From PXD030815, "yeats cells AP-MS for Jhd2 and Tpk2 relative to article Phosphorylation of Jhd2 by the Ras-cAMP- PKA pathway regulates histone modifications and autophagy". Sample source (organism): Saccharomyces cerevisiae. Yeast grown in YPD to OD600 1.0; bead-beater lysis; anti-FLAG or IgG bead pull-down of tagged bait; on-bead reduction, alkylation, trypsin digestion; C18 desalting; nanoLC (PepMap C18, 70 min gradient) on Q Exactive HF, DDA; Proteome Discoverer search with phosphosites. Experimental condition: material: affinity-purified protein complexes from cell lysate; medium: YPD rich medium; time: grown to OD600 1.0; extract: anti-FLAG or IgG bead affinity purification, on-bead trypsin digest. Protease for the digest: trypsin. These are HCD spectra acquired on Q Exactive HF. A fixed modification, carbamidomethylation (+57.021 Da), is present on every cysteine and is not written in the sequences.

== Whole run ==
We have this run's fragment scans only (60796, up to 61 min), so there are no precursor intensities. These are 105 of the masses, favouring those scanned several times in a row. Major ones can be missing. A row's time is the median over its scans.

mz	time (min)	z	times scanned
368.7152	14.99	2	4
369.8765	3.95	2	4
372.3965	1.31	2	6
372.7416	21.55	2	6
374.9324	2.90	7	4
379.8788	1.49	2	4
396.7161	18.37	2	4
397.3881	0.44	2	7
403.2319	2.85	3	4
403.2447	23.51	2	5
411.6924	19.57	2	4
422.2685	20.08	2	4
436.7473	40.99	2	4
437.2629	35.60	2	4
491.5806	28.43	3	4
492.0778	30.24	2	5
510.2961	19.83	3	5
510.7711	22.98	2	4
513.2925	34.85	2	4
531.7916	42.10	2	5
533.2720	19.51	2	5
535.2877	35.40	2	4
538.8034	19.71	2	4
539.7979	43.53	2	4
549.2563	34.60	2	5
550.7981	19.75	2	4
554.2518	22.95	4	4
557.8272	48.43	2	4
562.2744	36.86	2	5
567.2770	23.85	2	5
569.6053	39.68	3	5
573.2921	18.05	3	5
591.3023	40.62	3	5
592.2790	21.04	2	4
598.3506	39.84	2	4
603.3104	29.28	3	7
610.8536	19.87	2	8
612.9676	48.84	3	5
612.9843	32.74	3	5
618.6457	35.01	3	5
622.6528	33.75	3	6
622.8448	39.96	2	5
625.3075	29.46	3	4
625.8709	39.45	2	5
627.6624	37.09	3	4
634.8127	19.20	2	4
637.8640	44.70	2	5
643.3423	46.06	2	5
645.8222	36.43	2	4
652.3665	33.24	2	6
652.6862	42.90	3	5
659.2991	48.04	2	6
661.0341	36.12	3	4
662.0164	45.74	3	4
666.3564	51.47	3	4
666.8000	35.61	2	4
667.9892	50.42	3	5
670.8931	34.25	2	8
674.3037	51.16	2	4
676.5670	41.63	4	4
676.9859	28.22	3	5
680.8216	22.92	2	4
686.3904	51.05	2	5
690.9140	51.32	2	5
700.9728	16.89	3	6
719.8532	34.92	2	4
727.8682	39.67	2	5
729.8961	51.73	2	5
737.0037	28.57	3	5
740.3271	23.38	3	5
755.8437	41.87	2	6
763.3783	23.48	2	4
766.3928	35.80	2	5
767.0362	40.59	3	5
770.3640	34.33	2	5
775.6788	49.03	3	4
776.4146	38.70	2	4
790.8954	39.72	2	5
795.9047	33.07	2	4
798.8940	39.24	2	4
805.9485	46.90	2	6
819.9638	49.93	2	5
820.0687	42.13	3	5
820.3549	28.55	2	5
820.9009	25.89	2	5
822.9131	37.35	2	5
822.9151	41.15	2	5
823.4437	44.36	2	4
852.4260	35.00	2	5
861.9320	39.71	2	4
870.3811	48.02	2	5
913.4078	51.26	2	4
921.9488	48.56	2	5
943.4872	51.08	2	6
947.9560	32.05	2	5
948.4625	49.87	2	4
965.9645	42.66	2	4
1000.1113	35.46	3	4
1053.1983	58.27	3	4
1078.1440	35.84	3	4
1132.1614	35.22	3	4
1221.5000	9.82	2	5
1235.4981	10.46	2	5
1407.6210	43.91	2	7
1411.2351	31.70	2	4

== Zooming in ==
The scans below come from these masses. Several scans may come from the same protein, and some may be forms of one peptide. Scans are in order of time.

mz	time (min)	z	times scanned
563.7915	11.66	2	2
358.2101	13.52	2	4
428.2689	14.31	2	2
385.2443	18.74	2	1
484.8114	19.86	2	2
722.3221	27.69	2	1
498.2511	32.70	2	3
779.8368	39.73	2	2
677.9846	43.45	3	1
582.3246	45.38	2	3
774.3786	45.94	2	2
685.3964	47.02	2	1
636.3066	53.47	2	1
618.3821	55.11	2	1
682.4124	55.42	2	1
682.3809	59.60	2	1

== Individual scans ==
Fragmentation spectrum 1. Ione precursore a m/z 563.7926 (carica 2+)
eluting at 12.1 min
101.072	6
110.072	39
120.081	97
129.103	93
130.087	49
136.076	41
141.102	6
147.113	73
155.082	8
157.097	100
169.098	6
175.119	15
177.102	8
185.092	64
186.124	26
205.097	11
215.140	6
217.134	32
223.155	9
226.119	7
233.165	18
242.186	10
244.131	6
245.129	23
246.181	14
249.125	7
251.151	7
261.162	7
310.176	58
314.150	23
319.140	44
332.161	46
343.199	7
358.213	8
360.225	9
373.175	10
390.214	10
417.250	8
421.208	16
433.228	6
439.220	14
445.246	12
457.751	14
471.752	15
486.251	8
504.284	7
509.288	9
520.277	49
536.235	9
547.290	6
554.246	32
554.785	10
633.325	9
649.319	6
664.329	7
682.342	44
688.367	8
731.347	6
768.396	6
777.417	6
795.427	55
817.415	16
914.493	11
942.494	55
Peptide: SPFLKDEYK
How sure: 99%
Protein: Elongation factor 1-gamma 1 (CAM1, P29547)
Fragment assignments: a2 157.097; imm F 120.081; y1-H2O 129.103; y1 147.113; b2 185.092; y2 310.176; y7 942.494; y6 795.427; y8++ 520.277; y1-NH3 130.087; b3 332.161; y5 682.342; imm Y 136.076; y4 554.246; internal PF-CO 217.134; b3-H2O 314.150; internal PF 245.129; internal FL-CO 233.165; y3-H2O 421.208; b7 817.415; y7++ 471.752; y3 439.220; b4 445.246; internal LK 242.186; internal KDE 373.175; precursor-H2O++ 554.785; y4-H2O 536.235; b6 688.367; a4 417.250; internal PFL 358.213; internal FL 261.162; internal FLKD 504.284; y5-H2O 664.329; internal KD 244.131; y6-H2O 777.417

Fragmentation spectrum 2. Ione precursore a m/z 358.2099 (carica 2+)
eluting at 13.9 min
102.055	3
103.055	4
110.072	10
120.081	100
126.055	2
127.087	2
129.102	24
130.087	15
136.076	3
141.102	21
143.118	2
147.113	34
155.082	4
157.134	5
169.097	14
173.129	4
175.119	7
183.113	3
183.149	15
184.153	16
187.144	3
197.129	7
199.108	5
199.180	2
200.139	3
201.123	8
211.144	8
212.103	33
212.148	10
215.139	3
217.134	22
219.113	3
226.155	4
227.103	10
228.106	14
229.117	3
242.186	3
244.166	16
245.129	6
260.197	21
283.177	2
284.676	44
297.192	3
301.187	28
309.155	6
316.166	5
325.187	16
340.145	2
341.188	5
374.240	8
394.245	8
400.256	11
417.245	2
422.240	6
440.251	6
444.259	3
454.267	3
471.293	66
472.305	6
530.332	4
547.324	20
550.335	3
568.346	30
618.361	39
Peptide: PAFVGPK
How sure: 99%
Protein: Elongation factor 1-gamma 1 (CAM1, P29547)
Fragment assignments: imm F 120.081; y6 618.361; y1 147.113; y3 301.187; y1-H2O 129.102; a2 141.102; y5 547.324; y2 244.166; y1-NH3 130.087; b2 169.097; y4 400.256; b3 316.166; y2-H2O 226.155; y3-H2O 283.177

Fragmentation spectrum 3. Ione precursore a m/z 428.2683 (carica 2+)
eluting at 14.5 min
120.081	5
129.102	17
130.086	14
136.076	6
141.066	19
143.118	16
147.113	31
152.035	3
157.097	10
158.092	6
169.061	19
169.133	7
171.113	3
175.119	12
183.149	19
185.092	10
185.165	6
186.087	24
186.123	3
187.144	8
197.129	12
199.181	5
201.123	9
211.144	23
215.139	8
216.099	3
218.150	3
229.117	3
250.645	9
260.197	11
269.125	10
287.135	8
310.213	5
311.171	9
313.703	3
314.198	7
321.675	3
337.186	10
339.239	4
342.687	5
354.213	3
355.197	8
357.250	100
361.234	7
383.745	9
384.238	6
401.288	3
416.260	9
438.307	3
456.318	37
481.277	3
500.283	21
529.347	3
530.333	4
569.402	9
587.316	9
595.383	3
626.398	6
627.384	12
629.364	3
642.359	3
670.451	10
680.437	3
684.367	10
Peptide: ANTIVPLK
How sure: 99%
Protein: Elongation factor 1-gamma 1 (CAM1, P29547)
Fragment assignments: y3 357.250; y4 456.318; y1 147.113; b2 186.087; internal PL 211.144; b2-NH3 169.061; internal PL-CO 183.149; y1-H2O 129.102; y1-NH3 130.086; internal VP 197.129; y2 260.197; y6 670.451; b3-H2O 269.125; y7-H2O++ 383.745; y5 569.402; internal TI 215.139; internal TI-CO 187.144; b3 287.135; internal VP-CO 169.133; y7-NH3++ 384.238; a2 158.092; internal IVP 310.213; y3-H2O 339.239; internal NT 216.099; b5-H2O 481.277; y4-H2O 438.307

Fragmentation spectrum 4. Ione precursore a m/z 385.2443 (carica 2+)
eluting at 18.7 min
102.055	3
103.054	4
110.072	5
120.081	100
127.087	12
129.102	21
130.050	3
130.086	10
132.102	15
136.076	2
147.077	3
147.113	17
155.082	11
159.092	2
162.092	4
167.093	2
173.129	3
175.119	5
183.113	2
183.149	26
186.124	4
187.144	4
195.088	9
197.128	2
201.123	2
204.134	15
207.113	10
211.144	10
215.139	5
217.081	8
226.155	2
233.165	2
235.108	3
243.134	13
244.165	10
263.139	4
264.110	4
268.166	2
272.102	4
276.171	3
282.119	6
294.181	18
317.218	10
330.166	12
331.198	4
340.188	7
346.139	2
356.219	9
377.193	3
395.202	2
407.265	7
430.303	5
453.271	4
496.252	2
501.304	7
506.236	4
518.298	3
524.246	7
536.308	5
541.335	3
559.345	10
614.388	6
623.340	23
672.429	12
Peptide: PLELLGK
How sure: 99%
Protein: Elongation factor 1-gamma 1 (CAM1, P29547)
Fragment assignments: a2 183.149; y1-H2O 129.102; y1 147.113; y2 204.134; y6 672.429; y3 317.218; y1-NH3 130.086; b2 211.144; y5 559.345; internal LEL 356.219; b3 340.188; y4 430.303; y2-H2O 186.124; b4 453.271; imm E 102.055; y5-H2O 541.335

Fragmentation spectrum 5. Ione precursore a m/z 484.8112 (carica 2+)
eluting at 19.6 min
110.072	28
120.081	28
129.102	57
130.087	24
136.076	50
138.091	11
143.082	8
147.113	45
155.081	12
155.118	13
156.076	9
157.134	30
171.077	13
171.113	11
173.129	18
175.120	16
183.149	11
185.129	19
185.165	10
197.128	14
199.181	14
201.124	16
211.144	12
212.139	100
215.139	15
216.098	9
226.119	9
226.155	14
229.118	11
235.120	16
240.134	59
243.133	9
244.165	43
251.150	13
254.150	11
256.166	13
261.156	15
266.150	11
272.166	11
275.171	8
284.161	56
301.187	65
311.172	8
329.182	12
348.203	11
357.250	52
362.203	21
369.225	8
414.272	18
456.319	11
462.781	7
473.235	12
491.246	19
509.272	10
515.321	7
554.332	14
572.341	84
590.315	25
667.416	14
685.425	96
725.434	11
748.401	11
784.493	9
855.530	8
Relative to scan 3, this peptide measures about 113.09 Da heavier. Shared peaks include scan 3's y1, y3 and y4.
Peptide: IANTIVPLK
How sure: 80%
Protein: Elongation factor 1-gamma 1 (CAM1, P29547), if the peptide is right
Fragment assignments: y1-H2O 129.102; y3 357.250; y1 147.113; a2 157.134; y1-NH3 130.087; b2 185.129; y4 456.319; y7 784.493; y8 855.530

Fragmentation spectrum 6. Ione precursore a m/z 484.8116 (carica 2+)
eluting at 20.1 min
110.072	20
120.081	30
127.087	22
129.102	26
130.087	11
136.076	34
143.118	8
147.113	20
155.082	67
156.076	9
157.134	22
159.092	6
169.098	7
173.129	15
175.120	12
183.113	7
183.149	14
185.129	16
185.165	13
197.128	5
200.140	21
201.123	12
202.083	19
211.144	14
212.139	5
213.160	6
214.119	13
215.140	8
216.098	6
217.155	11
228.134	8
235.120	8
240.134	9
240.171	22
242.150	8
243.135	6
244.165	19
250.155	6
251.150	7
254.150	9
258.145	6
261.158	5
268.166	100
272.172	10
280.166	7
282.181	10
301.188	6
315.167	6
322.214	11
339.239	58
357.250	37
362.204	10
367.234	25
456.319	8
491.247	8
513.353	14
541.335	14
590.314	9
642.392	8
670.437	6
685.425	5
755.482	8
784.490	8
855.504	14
Compared with scan 3, this peptide measures about 113.09 Da heavier. Shared peaks include that scan's y1, y3 and y4.
Peptide: IANTIVPLK
How sure: 85%
Protein: Elongation factor 1-gamma 1 (CAM1, P29547)
Fragment assignments: y3-H2O 339.239; y3 357.250; y1-H2O 129.102; a2 157.134; y1 147.113; b2 185.129; y1-NH3 130.087; y7 784.490; y4 456.319

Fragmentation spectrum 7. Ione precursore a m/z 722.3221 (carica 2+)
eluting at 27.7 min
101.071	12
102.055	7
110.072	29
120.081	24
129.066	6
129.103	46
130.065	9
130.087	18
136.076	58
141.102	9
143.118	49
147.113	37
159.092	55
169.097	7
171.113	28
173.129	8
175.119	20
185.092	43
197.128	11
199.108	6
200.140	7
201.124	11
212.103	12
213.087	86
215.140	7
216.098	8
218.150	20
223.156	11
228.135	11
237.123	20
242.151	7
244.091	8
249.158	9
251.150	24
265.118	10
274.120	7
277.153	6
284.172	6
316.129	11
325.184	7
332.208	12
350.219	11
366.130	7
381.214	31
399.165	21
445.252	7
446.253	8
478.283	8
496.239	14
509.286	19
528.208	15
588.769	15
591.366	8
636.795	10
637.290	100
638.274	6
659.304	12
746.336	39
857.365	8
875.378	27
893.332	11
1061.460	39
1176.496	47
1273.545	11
Peptide: VAPDWESYDYAK
How sure: 99%
Protein: Elongation factor 1-gamma 1 (CAM1, P29547)
Fragment assignments: imm Y 136.076; imm W 159.092; a2 143.118; y9 1176.496; y1-H2O 129.103; y6 746.336; y8 1061.460; y1 147.113; y3 381.214; b2 171.113; y7 875.378; internal PDW 399.165; y2 218.150; y1-NH3 130.087; internal PDWE 528.208; y4 496.239; y5 659.304; y10 1273.545; y2-NH3 201.124; y7-H2O 857.365; y2-H2O 200.140; imm E 102.055; internal SYD 366.130

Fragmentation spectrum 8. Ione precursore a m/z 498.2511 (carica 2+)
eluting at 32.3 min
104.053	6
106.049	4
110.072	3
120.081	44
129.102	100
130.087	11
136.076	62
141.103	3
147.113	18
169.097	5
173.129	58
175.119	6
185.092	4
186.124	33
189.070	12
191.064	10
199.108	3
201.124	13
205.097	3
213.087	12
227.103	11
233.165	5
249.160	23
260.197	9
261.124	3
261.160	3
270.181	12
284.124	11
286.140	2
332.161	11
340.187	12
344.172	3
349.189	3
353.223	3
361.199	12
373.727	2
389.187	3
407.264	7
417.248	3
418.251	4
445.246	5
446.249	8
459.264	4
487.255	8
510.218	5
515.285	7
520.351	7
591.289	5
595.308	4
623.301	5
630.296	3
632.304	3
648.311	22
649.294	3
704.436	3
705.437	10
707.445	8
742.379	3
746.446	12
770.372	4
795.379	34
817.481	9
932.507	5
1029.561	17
Peptide: SLFGTEWR
How sure: 98%
Protein: Elongation factor 1-gamma 1 (CAM1, P29547)
Fragment assignments: a2 173.129; imm F 120.081; y6 795.379; y5 648.311; b2 201.124; y2 361.199; y1 175.119; y4 591.289; y5-H2O 630.296; y6-H2O++ 389.187; y2-NH3 344.172

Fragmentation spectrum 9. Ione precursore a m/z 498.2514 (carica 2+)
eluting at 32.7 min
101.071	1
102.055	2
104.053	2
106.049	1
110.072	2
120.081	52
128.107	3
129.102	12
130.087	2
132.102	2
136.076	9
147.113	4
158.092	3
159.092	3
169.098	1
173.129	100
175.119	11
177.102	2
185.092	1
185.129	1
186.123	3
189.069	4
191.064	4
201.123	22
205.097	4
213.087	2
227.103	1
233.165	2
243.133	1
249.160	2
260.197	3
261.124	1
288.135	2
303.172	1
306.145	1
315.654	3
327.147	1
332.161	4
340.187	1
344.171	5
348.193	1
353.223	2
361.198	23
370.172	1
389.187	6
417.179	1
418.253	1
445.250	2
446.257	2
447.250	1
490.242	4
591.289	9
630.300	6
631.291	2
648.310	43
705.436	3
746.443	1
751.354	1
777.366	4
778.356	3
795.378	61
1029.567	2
Same precursor as scan 8 and at about the same time. Shared peaks include that scan's b2, y1, y2, y4, y5 and y6.
Peptide: SLFGTEWR
How sure: 99%
Protein: Elongation factor 1-gamma 1 (CAM1, P29547)
Fragment assignments: a2 173.129; y6 795.378; imm F 120.081; y5 648.310; y2 361.198; b2 201.123; y1 175.119; y4 591.289; y5-H2O 630.300; y6-H2O++ 389.187; y2-NH3 344.171; y6-H2O 777.366; y3 490.242; internal FG 205.097; y6-NH3 778.356; imm W 159.092; y1-NH3 158.092; y5-H2O++ 315.654; internal FG-CO 177.102; imm E 102.055; internal FGT-H2O 288.135; internal FGT 306.145; internal TEW 417.179; b3 348.193

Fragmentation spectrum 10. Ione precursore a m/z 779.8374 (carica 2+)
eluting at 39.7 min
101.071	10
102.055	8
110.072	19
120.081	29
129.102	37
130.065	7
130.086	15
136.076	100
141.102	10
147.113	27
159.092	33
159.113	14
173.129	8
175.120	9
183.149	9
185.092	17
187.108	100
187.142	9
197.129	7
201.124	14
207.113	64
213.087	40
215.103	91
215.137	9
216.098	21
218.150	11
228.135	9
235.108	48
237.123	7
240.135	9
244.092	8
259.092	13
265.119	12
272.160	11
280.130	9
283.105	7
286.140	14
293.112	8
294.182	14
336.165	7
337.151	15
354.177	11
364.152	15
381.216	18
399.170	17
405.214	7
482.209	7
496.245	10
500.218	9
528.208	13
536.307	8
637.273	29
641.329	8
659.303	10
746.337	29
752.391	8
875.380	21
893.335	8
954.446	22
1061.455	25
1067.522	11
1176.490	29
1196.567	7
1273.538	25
Against scan 7, this peptide measures about 115.03 Da heavier. Recurring here: that scan's y3, y4, y5, y6, y7, y8, y9 and y10. Shifted by that mass: scan 7's b2 to 286.140 (b3 here).
Peptide: DVAPDWESYDYAK
How sure: 99%
Protein: Elongation factor 1-gamma 1 (CAM1, P29547)
Fragment assignments: a2 187.108; imm Y 136.076; b2 215.103; internal YA-CO 207.113; internal YA 235.108; internal PD 213.087; y1-H2O 129.102; imm W 159.092; y6 746.337; y10++ 637.273; y9 1176.490; y1 147.113; y8 1061.455; y10 1273.538; y7 875.380; y3 381.216; internal PD-CO 185.092; y1-NH3 130.086; b3 286.140; y2-NH3 201.124; internal PDWE 528.208; y2 218.150; y4 496.245; y5 659.303; imm E 102.055

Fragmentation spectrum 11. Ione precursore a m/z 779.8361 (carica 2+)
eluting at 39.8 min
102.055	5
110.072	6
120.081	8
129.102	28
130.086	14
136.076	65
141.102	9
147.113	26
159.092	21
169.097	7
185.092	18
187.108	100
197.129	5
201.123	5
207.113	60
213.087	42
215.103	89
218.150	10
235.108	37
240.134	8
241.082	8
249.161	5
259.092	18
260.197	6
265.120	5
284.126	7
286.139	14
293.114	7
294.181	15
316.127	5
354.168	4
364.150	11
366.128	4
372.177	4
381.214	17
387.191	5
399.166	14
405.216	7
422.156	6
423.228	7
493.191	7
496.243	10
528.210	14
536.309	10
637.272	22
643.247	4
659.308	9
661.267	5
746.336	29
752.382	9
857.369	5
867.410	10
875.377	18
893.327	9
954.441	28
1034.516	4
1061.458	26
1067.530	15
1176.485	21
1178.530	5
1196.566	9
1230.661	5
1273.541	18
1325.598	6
The same precursor as scan 10 and at about the same time. Shared peaks include scan 10's y4, y5, y6, y7, y8, y9, y10 and y10++.
Peptide: DVAPDWESYDYAK
How sure: 99%
Protein: Elongation factor 1-gamma 1 (CAM1, P29547)
Fragment assignments: a2 187.108; b2 215.103; imm Y 136.076; internal YA-CO 207.113; internal PD 213.087; internal YA 235.108; y6 746.336; y1-H2O 129.102; y8 1061.458; y1 147.113; y10++ 637.272; imm W 159.092; y9 1176.485; y7 875.377; y10 1273.541; internal PD-CO 185.092; y3 381.214; internal PDWE 528.210; internal PDW 399.166; y1-NH3 130.086; b3 286.139; y2 218.150; y4 496.243; internal AP-CO 141.102; y5 659.308; internal AP 169.097; internal APD 284.126; imm E 102.055; y2-NH3 201.123; y7-H2O 857.369; internal WE 316.127; internal SYD 366.128

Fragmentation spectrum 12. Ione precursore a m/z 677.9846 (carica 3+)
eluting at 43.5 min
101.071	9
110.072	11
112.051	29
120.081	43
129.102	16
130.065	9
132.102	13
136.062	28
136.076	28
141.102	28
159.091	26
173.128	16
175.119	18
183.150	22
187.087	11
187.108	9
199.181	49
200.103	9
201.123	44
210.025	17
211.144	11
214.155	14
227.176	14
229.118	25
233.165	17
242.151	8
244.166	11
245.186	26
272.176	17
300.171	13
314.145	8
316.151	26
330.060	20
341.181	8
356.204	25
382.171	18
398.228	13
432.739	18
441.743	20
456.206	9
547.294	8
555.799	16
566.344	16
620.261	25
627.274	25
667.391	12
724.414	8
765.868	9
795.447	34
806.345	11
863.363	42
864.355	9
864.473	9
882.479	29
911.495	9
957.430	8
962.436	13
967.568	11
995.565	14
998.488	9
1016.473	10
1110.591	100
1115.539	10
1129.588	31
Peptide: LWSDPDKDIVGWSENDR
How sure: 90%
Protein: Serine/threonine-protein phosphatase PP1-2 (GLC7, P32598)
Fragment assignments: y7 863.363; imm W 159.091; y5 620.261; y1 175.119; a2 272.176; y8 962.436; b2 300.171; y6 806.345; precursor++ 1016.473; y13++ 765.868; b8 957.430

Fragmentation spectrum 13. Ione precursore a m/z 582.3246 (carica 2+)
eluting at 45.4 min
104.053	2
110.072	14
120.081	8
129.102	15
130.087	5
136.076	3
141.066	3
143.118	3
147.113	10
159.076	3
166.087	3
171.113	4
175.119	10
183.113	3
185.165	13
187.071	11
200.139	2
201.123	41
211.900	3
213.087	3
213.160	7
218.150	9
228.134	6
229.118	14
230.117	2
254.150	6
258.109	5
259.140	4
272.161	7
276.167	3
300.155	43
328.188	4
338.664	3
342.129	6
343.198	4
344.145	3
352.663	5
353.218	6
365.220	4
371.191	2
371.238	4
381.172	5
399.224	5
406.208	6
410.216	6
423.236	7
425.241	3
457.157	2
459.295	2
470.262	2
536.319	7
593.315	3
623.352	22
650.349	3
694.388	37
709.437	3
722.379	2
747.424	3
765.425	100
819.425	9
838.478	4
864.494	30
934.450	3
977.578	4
Peptide: ADLVAASIFTR
How sure: 99%
Protein: Elongation factor 1-gamma 1 (CAM1, P29547)
Fragment assignments: y7 765.425; b3 300.155; internal SI 201.123; y6 694.388; y8 864.494; y5 623.352; internal DL 229.118; internal LV-CO 185.165; b2 187.071; y1 175.119; imm F 120.081; a3 272.161; internal LV 213.160; y4 536.319; y3 423.236; y3-NH3 406.208; b4 399.224; y9 977.578; internal AASI 343.198; internal DLV 328.188; y2-NH3 259.140; internal VA 171.113; a2 159.076; y2 276.167; internal VA-CO 143.118; internal SI-H2O 183.113; b5 470.262

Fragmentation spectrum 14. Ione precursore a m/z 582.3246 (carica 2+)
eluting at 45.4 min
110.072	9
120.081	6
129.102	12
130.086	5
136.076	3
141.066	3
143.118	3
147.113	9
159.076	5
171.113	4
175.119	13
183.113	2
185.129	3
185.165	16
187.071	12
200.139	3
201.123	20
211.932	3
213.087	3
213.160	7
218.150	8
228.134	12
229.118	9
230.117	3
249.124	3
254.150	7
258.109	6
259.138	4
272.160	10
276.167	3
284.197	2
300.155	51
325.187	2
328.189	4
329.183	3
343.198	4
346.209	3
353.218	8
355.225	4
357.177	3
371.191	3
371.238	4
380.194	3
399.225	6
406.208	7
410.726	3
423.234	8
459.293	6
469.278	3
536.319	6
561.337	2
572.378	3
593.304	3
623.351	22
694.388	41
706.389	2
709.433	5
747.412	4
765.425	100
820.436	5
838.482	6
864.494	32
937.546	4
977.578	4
The same precursor as scan 13 and at about the same time. Recurring here: that scan's y2, y3, y4, y5, y6, y7, y8 and y9.
Peptide: ADLVAASIFTR
How sure: 99%
Protein: Elongation factor 1-gamma 1 (CAM1, P29547)
Fragment assignments: y7 765.425; b3 300.155; y6 694.388; y8 864.494; y5 623.351; internal SI 201.123; internal LV-CO 185.165; y1 175.119; b2 187.071; a3 272.160; internal DL 229.118; y3 423.234; y3-NH3 406.208; internal LV 213.160; y4 536.319; b4 399.225; imm F 120.081; a2 159.076; internal AASI 343.198; internal VA 171.113; y9 977.578; y7-H2O 747.412; y2-NH3 259.138; internal DLV 328.189; y2 276.167; internal FT 249.124; internal VA-CO 143.118; internal VAAS 329.183; internal LVA 284.197; internal SI-H2O 183.113

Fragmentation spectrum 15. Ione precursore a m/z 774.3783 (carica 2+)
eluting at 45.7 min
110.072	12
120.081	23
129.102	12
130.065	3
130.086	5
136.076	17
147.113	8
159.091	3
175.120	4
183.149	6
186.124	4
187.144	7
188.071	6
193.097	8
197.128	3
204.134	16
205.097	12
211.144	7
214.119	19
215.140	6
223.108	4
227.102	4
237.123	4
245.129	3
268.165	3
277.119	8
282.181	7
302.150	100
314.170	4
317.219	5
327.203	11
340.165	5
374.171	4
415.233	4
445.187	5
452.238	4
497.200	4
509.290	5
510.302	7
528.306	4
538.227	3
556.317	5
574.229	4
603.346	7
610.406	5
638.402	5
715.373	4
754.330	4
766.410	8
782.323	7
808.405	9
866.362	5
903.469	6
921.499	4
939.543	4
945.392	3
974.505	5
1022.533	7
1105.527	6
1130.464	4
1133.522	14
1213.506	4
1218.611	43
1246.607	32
Peptide: YSNEDTRPVALPW
How sure: 70%
Protein: Elongation factor 1-gamma 1 (CAM1, P29547), if the peptide is right
Fragment assignments: y2 302.150; a11 1218.611; b11 1246.607; imm Y 136.076; b10 1133.522; y1 205.097; internal ALP 282.181; a10 1105.527; b7 866.362; a2 223.108; y8 939.543; y3 415.233; internal PVA 268.165; imm W 159.091

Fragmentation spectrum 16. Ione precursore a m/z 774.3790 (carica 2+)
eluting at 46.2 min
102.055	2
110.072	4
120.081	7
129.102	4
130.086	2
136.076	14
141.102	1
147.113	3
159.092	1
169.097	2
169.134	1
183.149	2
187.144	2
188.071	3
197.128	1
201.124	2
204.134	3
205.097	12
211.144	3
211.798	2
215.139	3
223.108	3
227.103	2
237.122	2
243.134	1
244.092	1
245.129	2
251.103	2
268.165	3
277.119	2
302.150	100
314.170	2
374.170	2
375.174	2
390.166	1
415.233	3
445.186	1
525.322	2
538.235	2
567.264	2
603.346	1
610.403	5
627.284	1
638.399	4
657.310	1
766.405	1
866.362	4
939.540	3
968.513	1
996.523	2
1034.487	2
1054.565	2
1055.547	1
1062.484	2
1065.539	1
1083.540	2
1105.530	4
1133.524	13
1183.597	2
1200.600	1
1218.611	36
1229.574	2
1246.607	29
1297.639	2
Peptide: YSNEDTRPVALPW
How sure: 99%
Protein: Elongation factor 1-gamma 1 (CAM1, P29547)
Fragment assignments: y2 302.150; a11 1218.611; b11 1246.607; imm Y 136.076; b10 1133.524; y1 205.097; b7 866.362; a10 1105.530; y8 939.540; a2 223.108; internal LP 211.144; y3 415.233; internal PVA 268.165; y9 1054.565; internal LP-CO 183.149; a9 1034.487; b9 1062.484; b2 251.103; imm E 102.055; b11-NH3 1229.574; b10++ 567.264; imm W 159.092; internal NE 244.092; internal PV-CO 169.134; internal PV 197.128

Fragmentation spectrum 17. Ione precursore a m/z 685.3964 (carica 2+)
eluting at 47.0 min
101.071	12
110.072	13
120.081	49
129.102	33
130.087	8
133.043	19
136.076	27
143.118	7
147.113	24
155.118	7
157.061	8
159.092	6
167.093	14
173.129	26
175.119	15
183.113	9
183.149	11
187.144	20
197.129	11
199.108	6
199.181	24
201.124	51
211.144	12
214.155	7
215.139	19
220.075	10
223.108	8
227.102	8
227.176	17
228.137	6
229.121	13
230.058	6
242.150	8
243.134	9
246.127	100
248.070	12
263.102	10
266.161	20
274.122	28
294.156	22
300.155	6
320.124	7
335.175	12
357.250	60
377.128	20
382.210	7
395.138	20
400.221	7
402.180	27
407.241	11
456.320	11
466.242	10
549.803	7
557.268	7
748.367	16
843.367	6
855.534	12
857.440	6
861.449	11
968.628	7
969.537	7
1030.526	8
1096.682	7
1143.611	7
Compared with scan 6, the neutral mass is about 401.17 Da heavier. Shared peaks include that scan's y1, y3 and y4.
Peptide: CIQIANTIVPLK
How sure: 99%
Protein: Elongation factor 1-gamma 1 (CAM1, P29547)
Fragment assignments: a2 246.127; y3 357.250; y1-H2O 129.102; b2 274.122; b3 402.180; y1 147.113; a1 133.043; y8 855.534; imm Q 101.071; y4 456.320; y1-NH3 130.087; internal IANT 400.221; y10 1096.682; y9 968.628

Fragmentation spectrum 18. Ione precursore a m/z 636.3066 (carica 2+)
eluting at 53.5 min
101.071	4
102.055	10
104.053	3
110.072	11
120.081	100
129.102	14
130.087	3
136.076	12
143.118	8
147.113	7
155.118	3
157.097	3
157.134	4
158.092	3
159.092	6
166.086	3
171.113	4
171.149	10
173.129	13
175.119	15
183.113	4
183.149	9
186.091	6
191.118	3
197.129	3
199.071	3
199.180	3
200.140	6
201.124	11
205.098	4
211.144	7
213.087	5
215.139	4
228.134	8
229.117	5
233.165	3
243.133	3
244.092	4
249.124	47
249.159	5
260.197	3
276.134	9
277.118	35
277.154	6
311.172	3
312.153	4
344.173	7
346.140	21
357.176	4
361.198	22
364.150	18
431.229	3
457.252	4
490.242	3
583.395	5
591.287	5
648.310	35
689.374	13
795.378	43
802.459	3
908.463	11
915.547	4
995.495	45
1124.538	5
Compared with scan 9, this peptide measures about 276.11 Da heavier. Shared peaks include that scan's y1, y2, y3, y4, y5 and y6.
Peptide: FESLFGTEWR
How sure: 99%
Protein: Elongation factor 1-gamma 1 (CAM1, P29547)
Fragment assignments: imm F 120.081; a2 249.124; y8 995.495; y6 795.378; b2 277.118; y5 648.310; y2 361.198; b3-H2O 346.140; b3 364.150; y1 175.119; internal SL-CO 173.129; y7 908.463; internal SL 201.124; imm E 102.055; y2-NH3 344.173; imm W 159.092; y4 591.287; y9 1124.538; internal SL-H2O 183.113; internal FG 205.098; y1-NH3 158.092; y3 490.242

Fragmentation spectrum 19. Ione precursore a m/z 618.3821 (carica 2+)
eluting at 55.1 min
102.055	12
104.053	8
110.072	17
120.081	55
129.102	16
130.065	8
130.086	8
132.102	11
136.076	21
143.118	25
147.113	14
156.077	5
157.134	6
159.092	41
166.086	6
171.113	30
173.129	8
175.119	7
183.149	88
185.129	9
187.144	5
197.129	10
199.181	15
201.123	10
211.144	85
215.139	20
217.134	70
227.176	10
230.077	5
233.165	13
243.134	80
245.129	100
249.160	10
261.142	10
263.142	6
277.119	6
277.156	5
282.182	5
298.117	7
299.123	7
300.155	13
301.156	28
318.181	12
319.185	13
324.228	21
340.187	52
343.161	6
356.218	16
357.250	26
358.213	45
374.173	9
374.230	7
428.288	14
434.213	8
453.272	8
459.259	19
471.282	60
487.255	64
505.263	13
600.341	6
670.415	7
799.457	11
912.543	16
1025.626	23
Peptide: PILLELEAPIK
How sure: 99%
Protein: Serine/threonine-protein phosphatase PP1-2 (GLC7, P32598)
Fragment assignments: a2 183.149; b2 211.144; y3 357.250; y9 1025.626; b3 324.228; internal LLE 356.218; y8 912.543; y1-H2O 129.102; y1 147.113; y4 428.288; imm E 102.055; y7 799.457; y1-NH3 130.086; y6 670.415; internal API 282.182

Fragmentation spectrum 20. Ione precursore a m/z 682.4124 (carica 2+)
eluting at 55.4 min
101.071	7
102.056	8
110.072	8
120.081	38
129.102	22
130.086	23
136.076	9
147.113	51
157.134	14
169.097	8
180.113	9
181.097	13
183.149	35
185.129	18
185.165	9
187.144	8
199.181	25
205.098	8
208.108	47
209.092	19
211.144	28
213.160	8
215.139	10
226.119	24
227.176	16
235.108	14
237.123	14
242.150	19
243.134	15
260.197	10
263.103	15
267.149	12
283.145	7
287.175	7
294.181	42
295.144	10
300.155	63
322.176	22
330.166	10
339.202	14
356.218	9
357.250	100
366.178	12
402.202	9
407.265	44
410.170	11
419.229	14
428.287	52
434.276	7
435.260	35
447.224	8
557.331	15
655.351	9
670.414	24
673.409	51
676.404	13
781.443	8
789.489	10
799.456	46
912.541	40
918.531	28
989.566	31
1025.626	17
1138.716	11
Relative to scan 19, the neutral mass is about 128.06 Da heavier. Shared peaks include scan 19's y1, y3, y4, y6, y7, y8 and y9. Moved by the same mass: that scan's b2 to 339.202 (b3 here).
Peptide: QPILLELEAPIK
How sure: 99%
Protein: Serine/threonine-protein phosphatase PP1-2 (GLC7, P32598)
Fragment assignments: y3 357.250; y4 428.287; precursor-H2O++ 673.409; y1 147.113; b2-H2O 208.108; y7 799.456; y8 912.541; b4-NH3 435.260; internal PI-CO 183.149; b9-H2O 989.566; b8-H2O 918.531; internal PI 211.144; internal IL-CO 199.181; b2 226.119; y6 670.414; y1-NH3 130.086; y1-H2O 129.102; b3-NH3 322.176; b2-NH3 209.092; y9 1025.626; internal IL 227.176; internal LE 243.134; y5 557.331; b3 339.202; b6-H2O 676.404; y10 1138.716; internal LE-CO 215.139; y2 260.197; b7-H2O 789.489; internal LLE 356.218; imm E 102.056; y7-H2O 781.443; internal AP 169.097; b4-H2O 434.276; a1 101.071

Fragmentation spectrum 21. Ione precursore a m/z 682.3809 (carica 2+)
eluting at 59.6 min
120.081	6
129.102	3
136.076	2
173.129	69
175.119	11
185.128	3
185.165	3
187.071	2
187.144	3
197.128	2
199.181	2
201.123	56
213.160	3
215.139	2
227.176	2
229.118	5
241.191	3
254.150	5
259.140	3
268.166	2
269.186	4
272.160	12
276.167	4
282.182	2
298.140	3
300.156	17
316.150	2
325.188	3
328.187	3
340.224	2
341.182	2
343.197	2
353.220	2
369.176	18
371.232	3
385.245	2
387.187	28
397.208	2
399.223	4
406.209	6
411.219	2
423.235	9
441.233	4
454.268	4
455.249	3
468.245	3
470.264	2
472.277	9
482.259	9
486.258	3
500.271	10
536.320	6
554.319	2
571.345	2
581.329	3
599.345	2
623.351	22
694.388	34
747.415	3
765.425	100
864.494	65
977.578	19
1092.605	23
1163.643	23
Compared with scan 13, the neutral mass is about 200.11 Da heavier. The peaks in common include that scan's y2, y3, y4, y5, y6, y7, y8 and y9. Moved by the same mass: that scan's b2 to 387.187 (b4 here), b3 to 500.271 (b5 here), b4 to 599.345 (b6 here).
Peptide: SLADLVAASIFTR
How sure: 99%
Protein: Elongation factor 1-gamma 1 (CAM1, P29547)
Fragment assignments: y7 765.425; a2 173.129; y8 864.494; b2 201.123; y6 694.388; b4 387.187; y10 1092.605; y11 1163.643; y5 623.351; y9 977.578; b4-H2O 369.176; internal LAD 300.156; b3 272.160; y1 175.119; b5 500.271; a5 472.277; b5-H2O 482.259; y3 423.235; y4 536.320; imm F 120.081; y3-NH3 406.209; internal DL 229.118; b3-H2O 254.150; y2 276.167; internal ADLV 399.223; internal LV 213.160; b6-H2O 581.329; internal LV-CO 185.165; y2-NH3 259.140; internal LA 185.128; internal DLV 328.187; y7-H2O 747.415; b6 599.345; internal AD 187.071; a6 571.345; internal AASI 343.197

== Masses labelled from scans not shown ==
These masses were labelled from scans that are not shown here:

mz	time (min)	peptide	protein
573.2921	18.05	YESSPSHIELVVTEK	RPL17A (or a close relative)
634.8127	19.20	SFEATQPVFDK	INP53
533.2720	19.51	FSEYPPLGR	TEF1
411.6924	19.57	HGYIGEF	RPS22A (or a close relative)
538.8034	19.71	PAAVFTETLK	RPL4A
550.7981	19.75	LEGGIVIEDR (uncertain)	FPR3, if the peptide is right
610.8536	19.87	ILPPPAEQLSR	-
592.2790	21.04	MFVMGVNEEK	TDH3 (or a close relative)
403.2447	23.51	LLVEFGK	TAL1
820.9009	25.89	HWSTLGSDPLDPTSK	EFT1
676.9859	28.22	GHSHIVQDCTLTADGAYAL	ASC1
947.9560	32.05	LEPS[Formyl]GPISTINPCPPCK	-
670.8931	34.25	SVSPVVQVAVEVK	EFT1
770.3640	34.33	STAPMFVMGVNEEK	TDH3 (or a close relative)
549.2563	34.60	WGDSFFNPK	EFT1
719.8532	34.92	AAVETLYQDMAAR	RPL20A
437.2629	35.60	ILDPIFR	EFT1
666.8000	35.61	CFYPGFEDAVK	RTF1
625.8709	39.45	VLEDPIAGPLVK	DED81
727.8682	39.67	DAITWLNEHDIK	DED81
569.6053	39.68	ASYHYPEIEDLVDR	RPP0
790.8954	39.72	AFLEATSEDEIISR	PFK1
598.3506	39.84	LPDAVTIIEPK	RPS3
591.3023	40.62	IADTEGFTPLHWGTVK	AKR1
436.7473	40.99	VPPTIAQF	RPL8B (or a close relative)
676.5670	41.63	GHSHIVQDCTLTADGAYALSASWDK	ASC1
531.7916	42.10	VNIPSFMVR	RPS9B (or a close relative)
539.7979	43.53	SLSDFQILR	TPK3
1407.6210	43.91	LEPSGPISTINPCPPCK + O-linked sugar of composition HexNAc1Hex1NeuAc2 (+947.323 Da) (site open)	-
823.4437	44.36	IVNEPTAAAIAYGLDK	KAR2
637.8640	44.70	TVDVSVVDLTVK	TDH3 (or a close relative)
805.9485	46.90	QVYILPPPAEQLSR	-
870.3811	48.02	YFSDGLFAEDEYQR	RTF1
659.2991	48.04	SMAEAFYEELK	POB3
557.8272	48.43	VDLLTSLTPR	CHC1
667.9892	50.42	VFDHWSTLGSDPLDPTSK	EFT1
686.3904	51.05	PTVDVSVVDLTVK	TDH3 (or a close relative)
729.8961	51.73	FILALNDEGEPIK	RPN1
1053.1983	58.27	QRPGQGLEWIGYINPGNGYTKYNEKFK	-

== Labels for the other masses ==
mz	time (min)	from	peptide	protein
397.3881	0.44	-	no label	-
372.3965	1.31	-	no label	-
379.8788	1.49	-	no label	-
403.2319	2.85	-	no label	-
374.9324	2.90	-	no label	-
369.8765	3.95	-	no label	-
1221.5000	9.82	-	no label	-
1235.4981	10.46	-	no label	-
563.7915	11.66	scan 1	SPFLKDEYK	CAM1
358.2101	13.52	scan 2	PAFVGPK	CAM1
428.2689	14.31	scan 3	ANTIVPLK	CAM1
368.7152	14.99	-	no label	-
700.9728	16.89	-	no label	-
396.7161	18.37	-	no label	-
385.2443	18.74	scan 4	PLELLGK	CAM1
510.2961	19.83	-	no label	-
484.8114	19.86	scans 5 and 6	IANTIVPLK	CAM1
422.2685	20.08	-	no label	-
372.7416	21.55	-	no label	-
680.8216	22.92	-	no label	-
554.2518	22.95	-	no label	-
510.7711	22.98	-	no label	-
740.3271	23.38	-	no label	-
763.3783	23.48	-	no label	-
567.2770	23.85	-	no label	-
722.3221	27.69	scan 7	VAPDWESYDYAK	CAM1
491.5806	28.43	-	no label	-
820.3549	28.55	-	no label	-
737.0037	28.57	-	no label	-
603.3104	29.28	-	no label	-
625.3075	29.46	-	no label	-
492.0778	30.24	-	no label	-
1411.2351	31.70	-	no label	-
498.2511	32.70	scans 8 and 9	SLFGTEWR	CAM1
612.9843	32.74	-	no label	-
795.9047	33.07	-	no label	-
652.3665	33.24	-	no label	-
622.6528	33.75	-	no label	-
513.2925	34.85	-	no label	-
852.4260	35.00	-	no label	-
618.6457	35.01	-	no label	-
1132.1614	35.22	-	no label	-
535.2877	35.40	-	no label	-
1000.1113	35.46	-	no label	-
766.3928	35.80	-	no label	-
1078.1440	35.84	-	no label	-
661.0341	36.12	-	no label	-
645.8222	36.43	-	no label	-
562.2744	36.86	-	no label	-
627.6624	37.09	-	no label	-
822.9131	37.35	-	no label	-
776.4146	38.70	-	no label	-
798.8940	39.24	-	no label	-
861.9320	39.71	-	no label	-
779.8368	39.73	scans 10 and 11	DVAPDWESYDYAK	CAM1
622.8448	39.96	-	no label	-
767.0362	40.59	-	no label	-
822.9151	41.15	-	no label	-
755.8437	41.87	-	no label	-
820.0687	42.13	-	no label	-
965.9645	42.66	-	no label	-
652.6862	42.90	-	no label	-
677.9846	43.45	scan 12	LWSDPDKDIVGWSENDR	GLC7
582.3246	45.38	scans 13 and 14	ADLVAASIFTR	CAM1
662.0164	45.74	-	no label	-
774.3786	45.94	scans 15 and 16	YSNEDTRPVALPW	CAM1
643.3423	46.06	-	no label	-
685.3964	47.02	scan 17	CIQIANTIVPLK	CAM1
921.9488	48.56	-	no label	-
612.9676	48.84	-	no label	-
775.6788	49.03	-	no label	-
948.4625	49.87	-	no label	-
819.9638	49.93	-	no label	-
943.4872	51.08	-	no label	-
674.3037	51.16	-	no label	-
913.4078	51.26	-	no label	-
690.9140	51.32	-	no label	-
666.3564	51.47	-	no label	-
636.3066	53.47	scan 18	FESLFGTEWR	CAM1
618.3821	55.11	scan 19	PILLELEAPIK	GLC7
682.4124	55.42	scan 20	QPILLELEAPIK	GLC7
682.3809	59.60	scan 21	SLADLVAASIFTR	CAM1

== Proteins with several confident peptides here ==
- Scans 1, 2, 3, 4, 6, 7, 8, 9, 10, 11, 13, 14, 16, 17, 18 and 21: 13 peptides of Elongation factor 1-gamma 1 (CAM1, P29547). These scans cover residues 50-56, 108-119, 159-171, 173-182, 198-206, 257-263, 275-287 and 365-377 of its 415 residues. Scans 5 and 15 may belong here too.
- Scans 12, 19 and 20: 3 peptides of Serine/threonine-protein phosphatase PP1-2 (GLC7, P32598). These scans cover residues 48-59 and 204-220 of its 312 residues.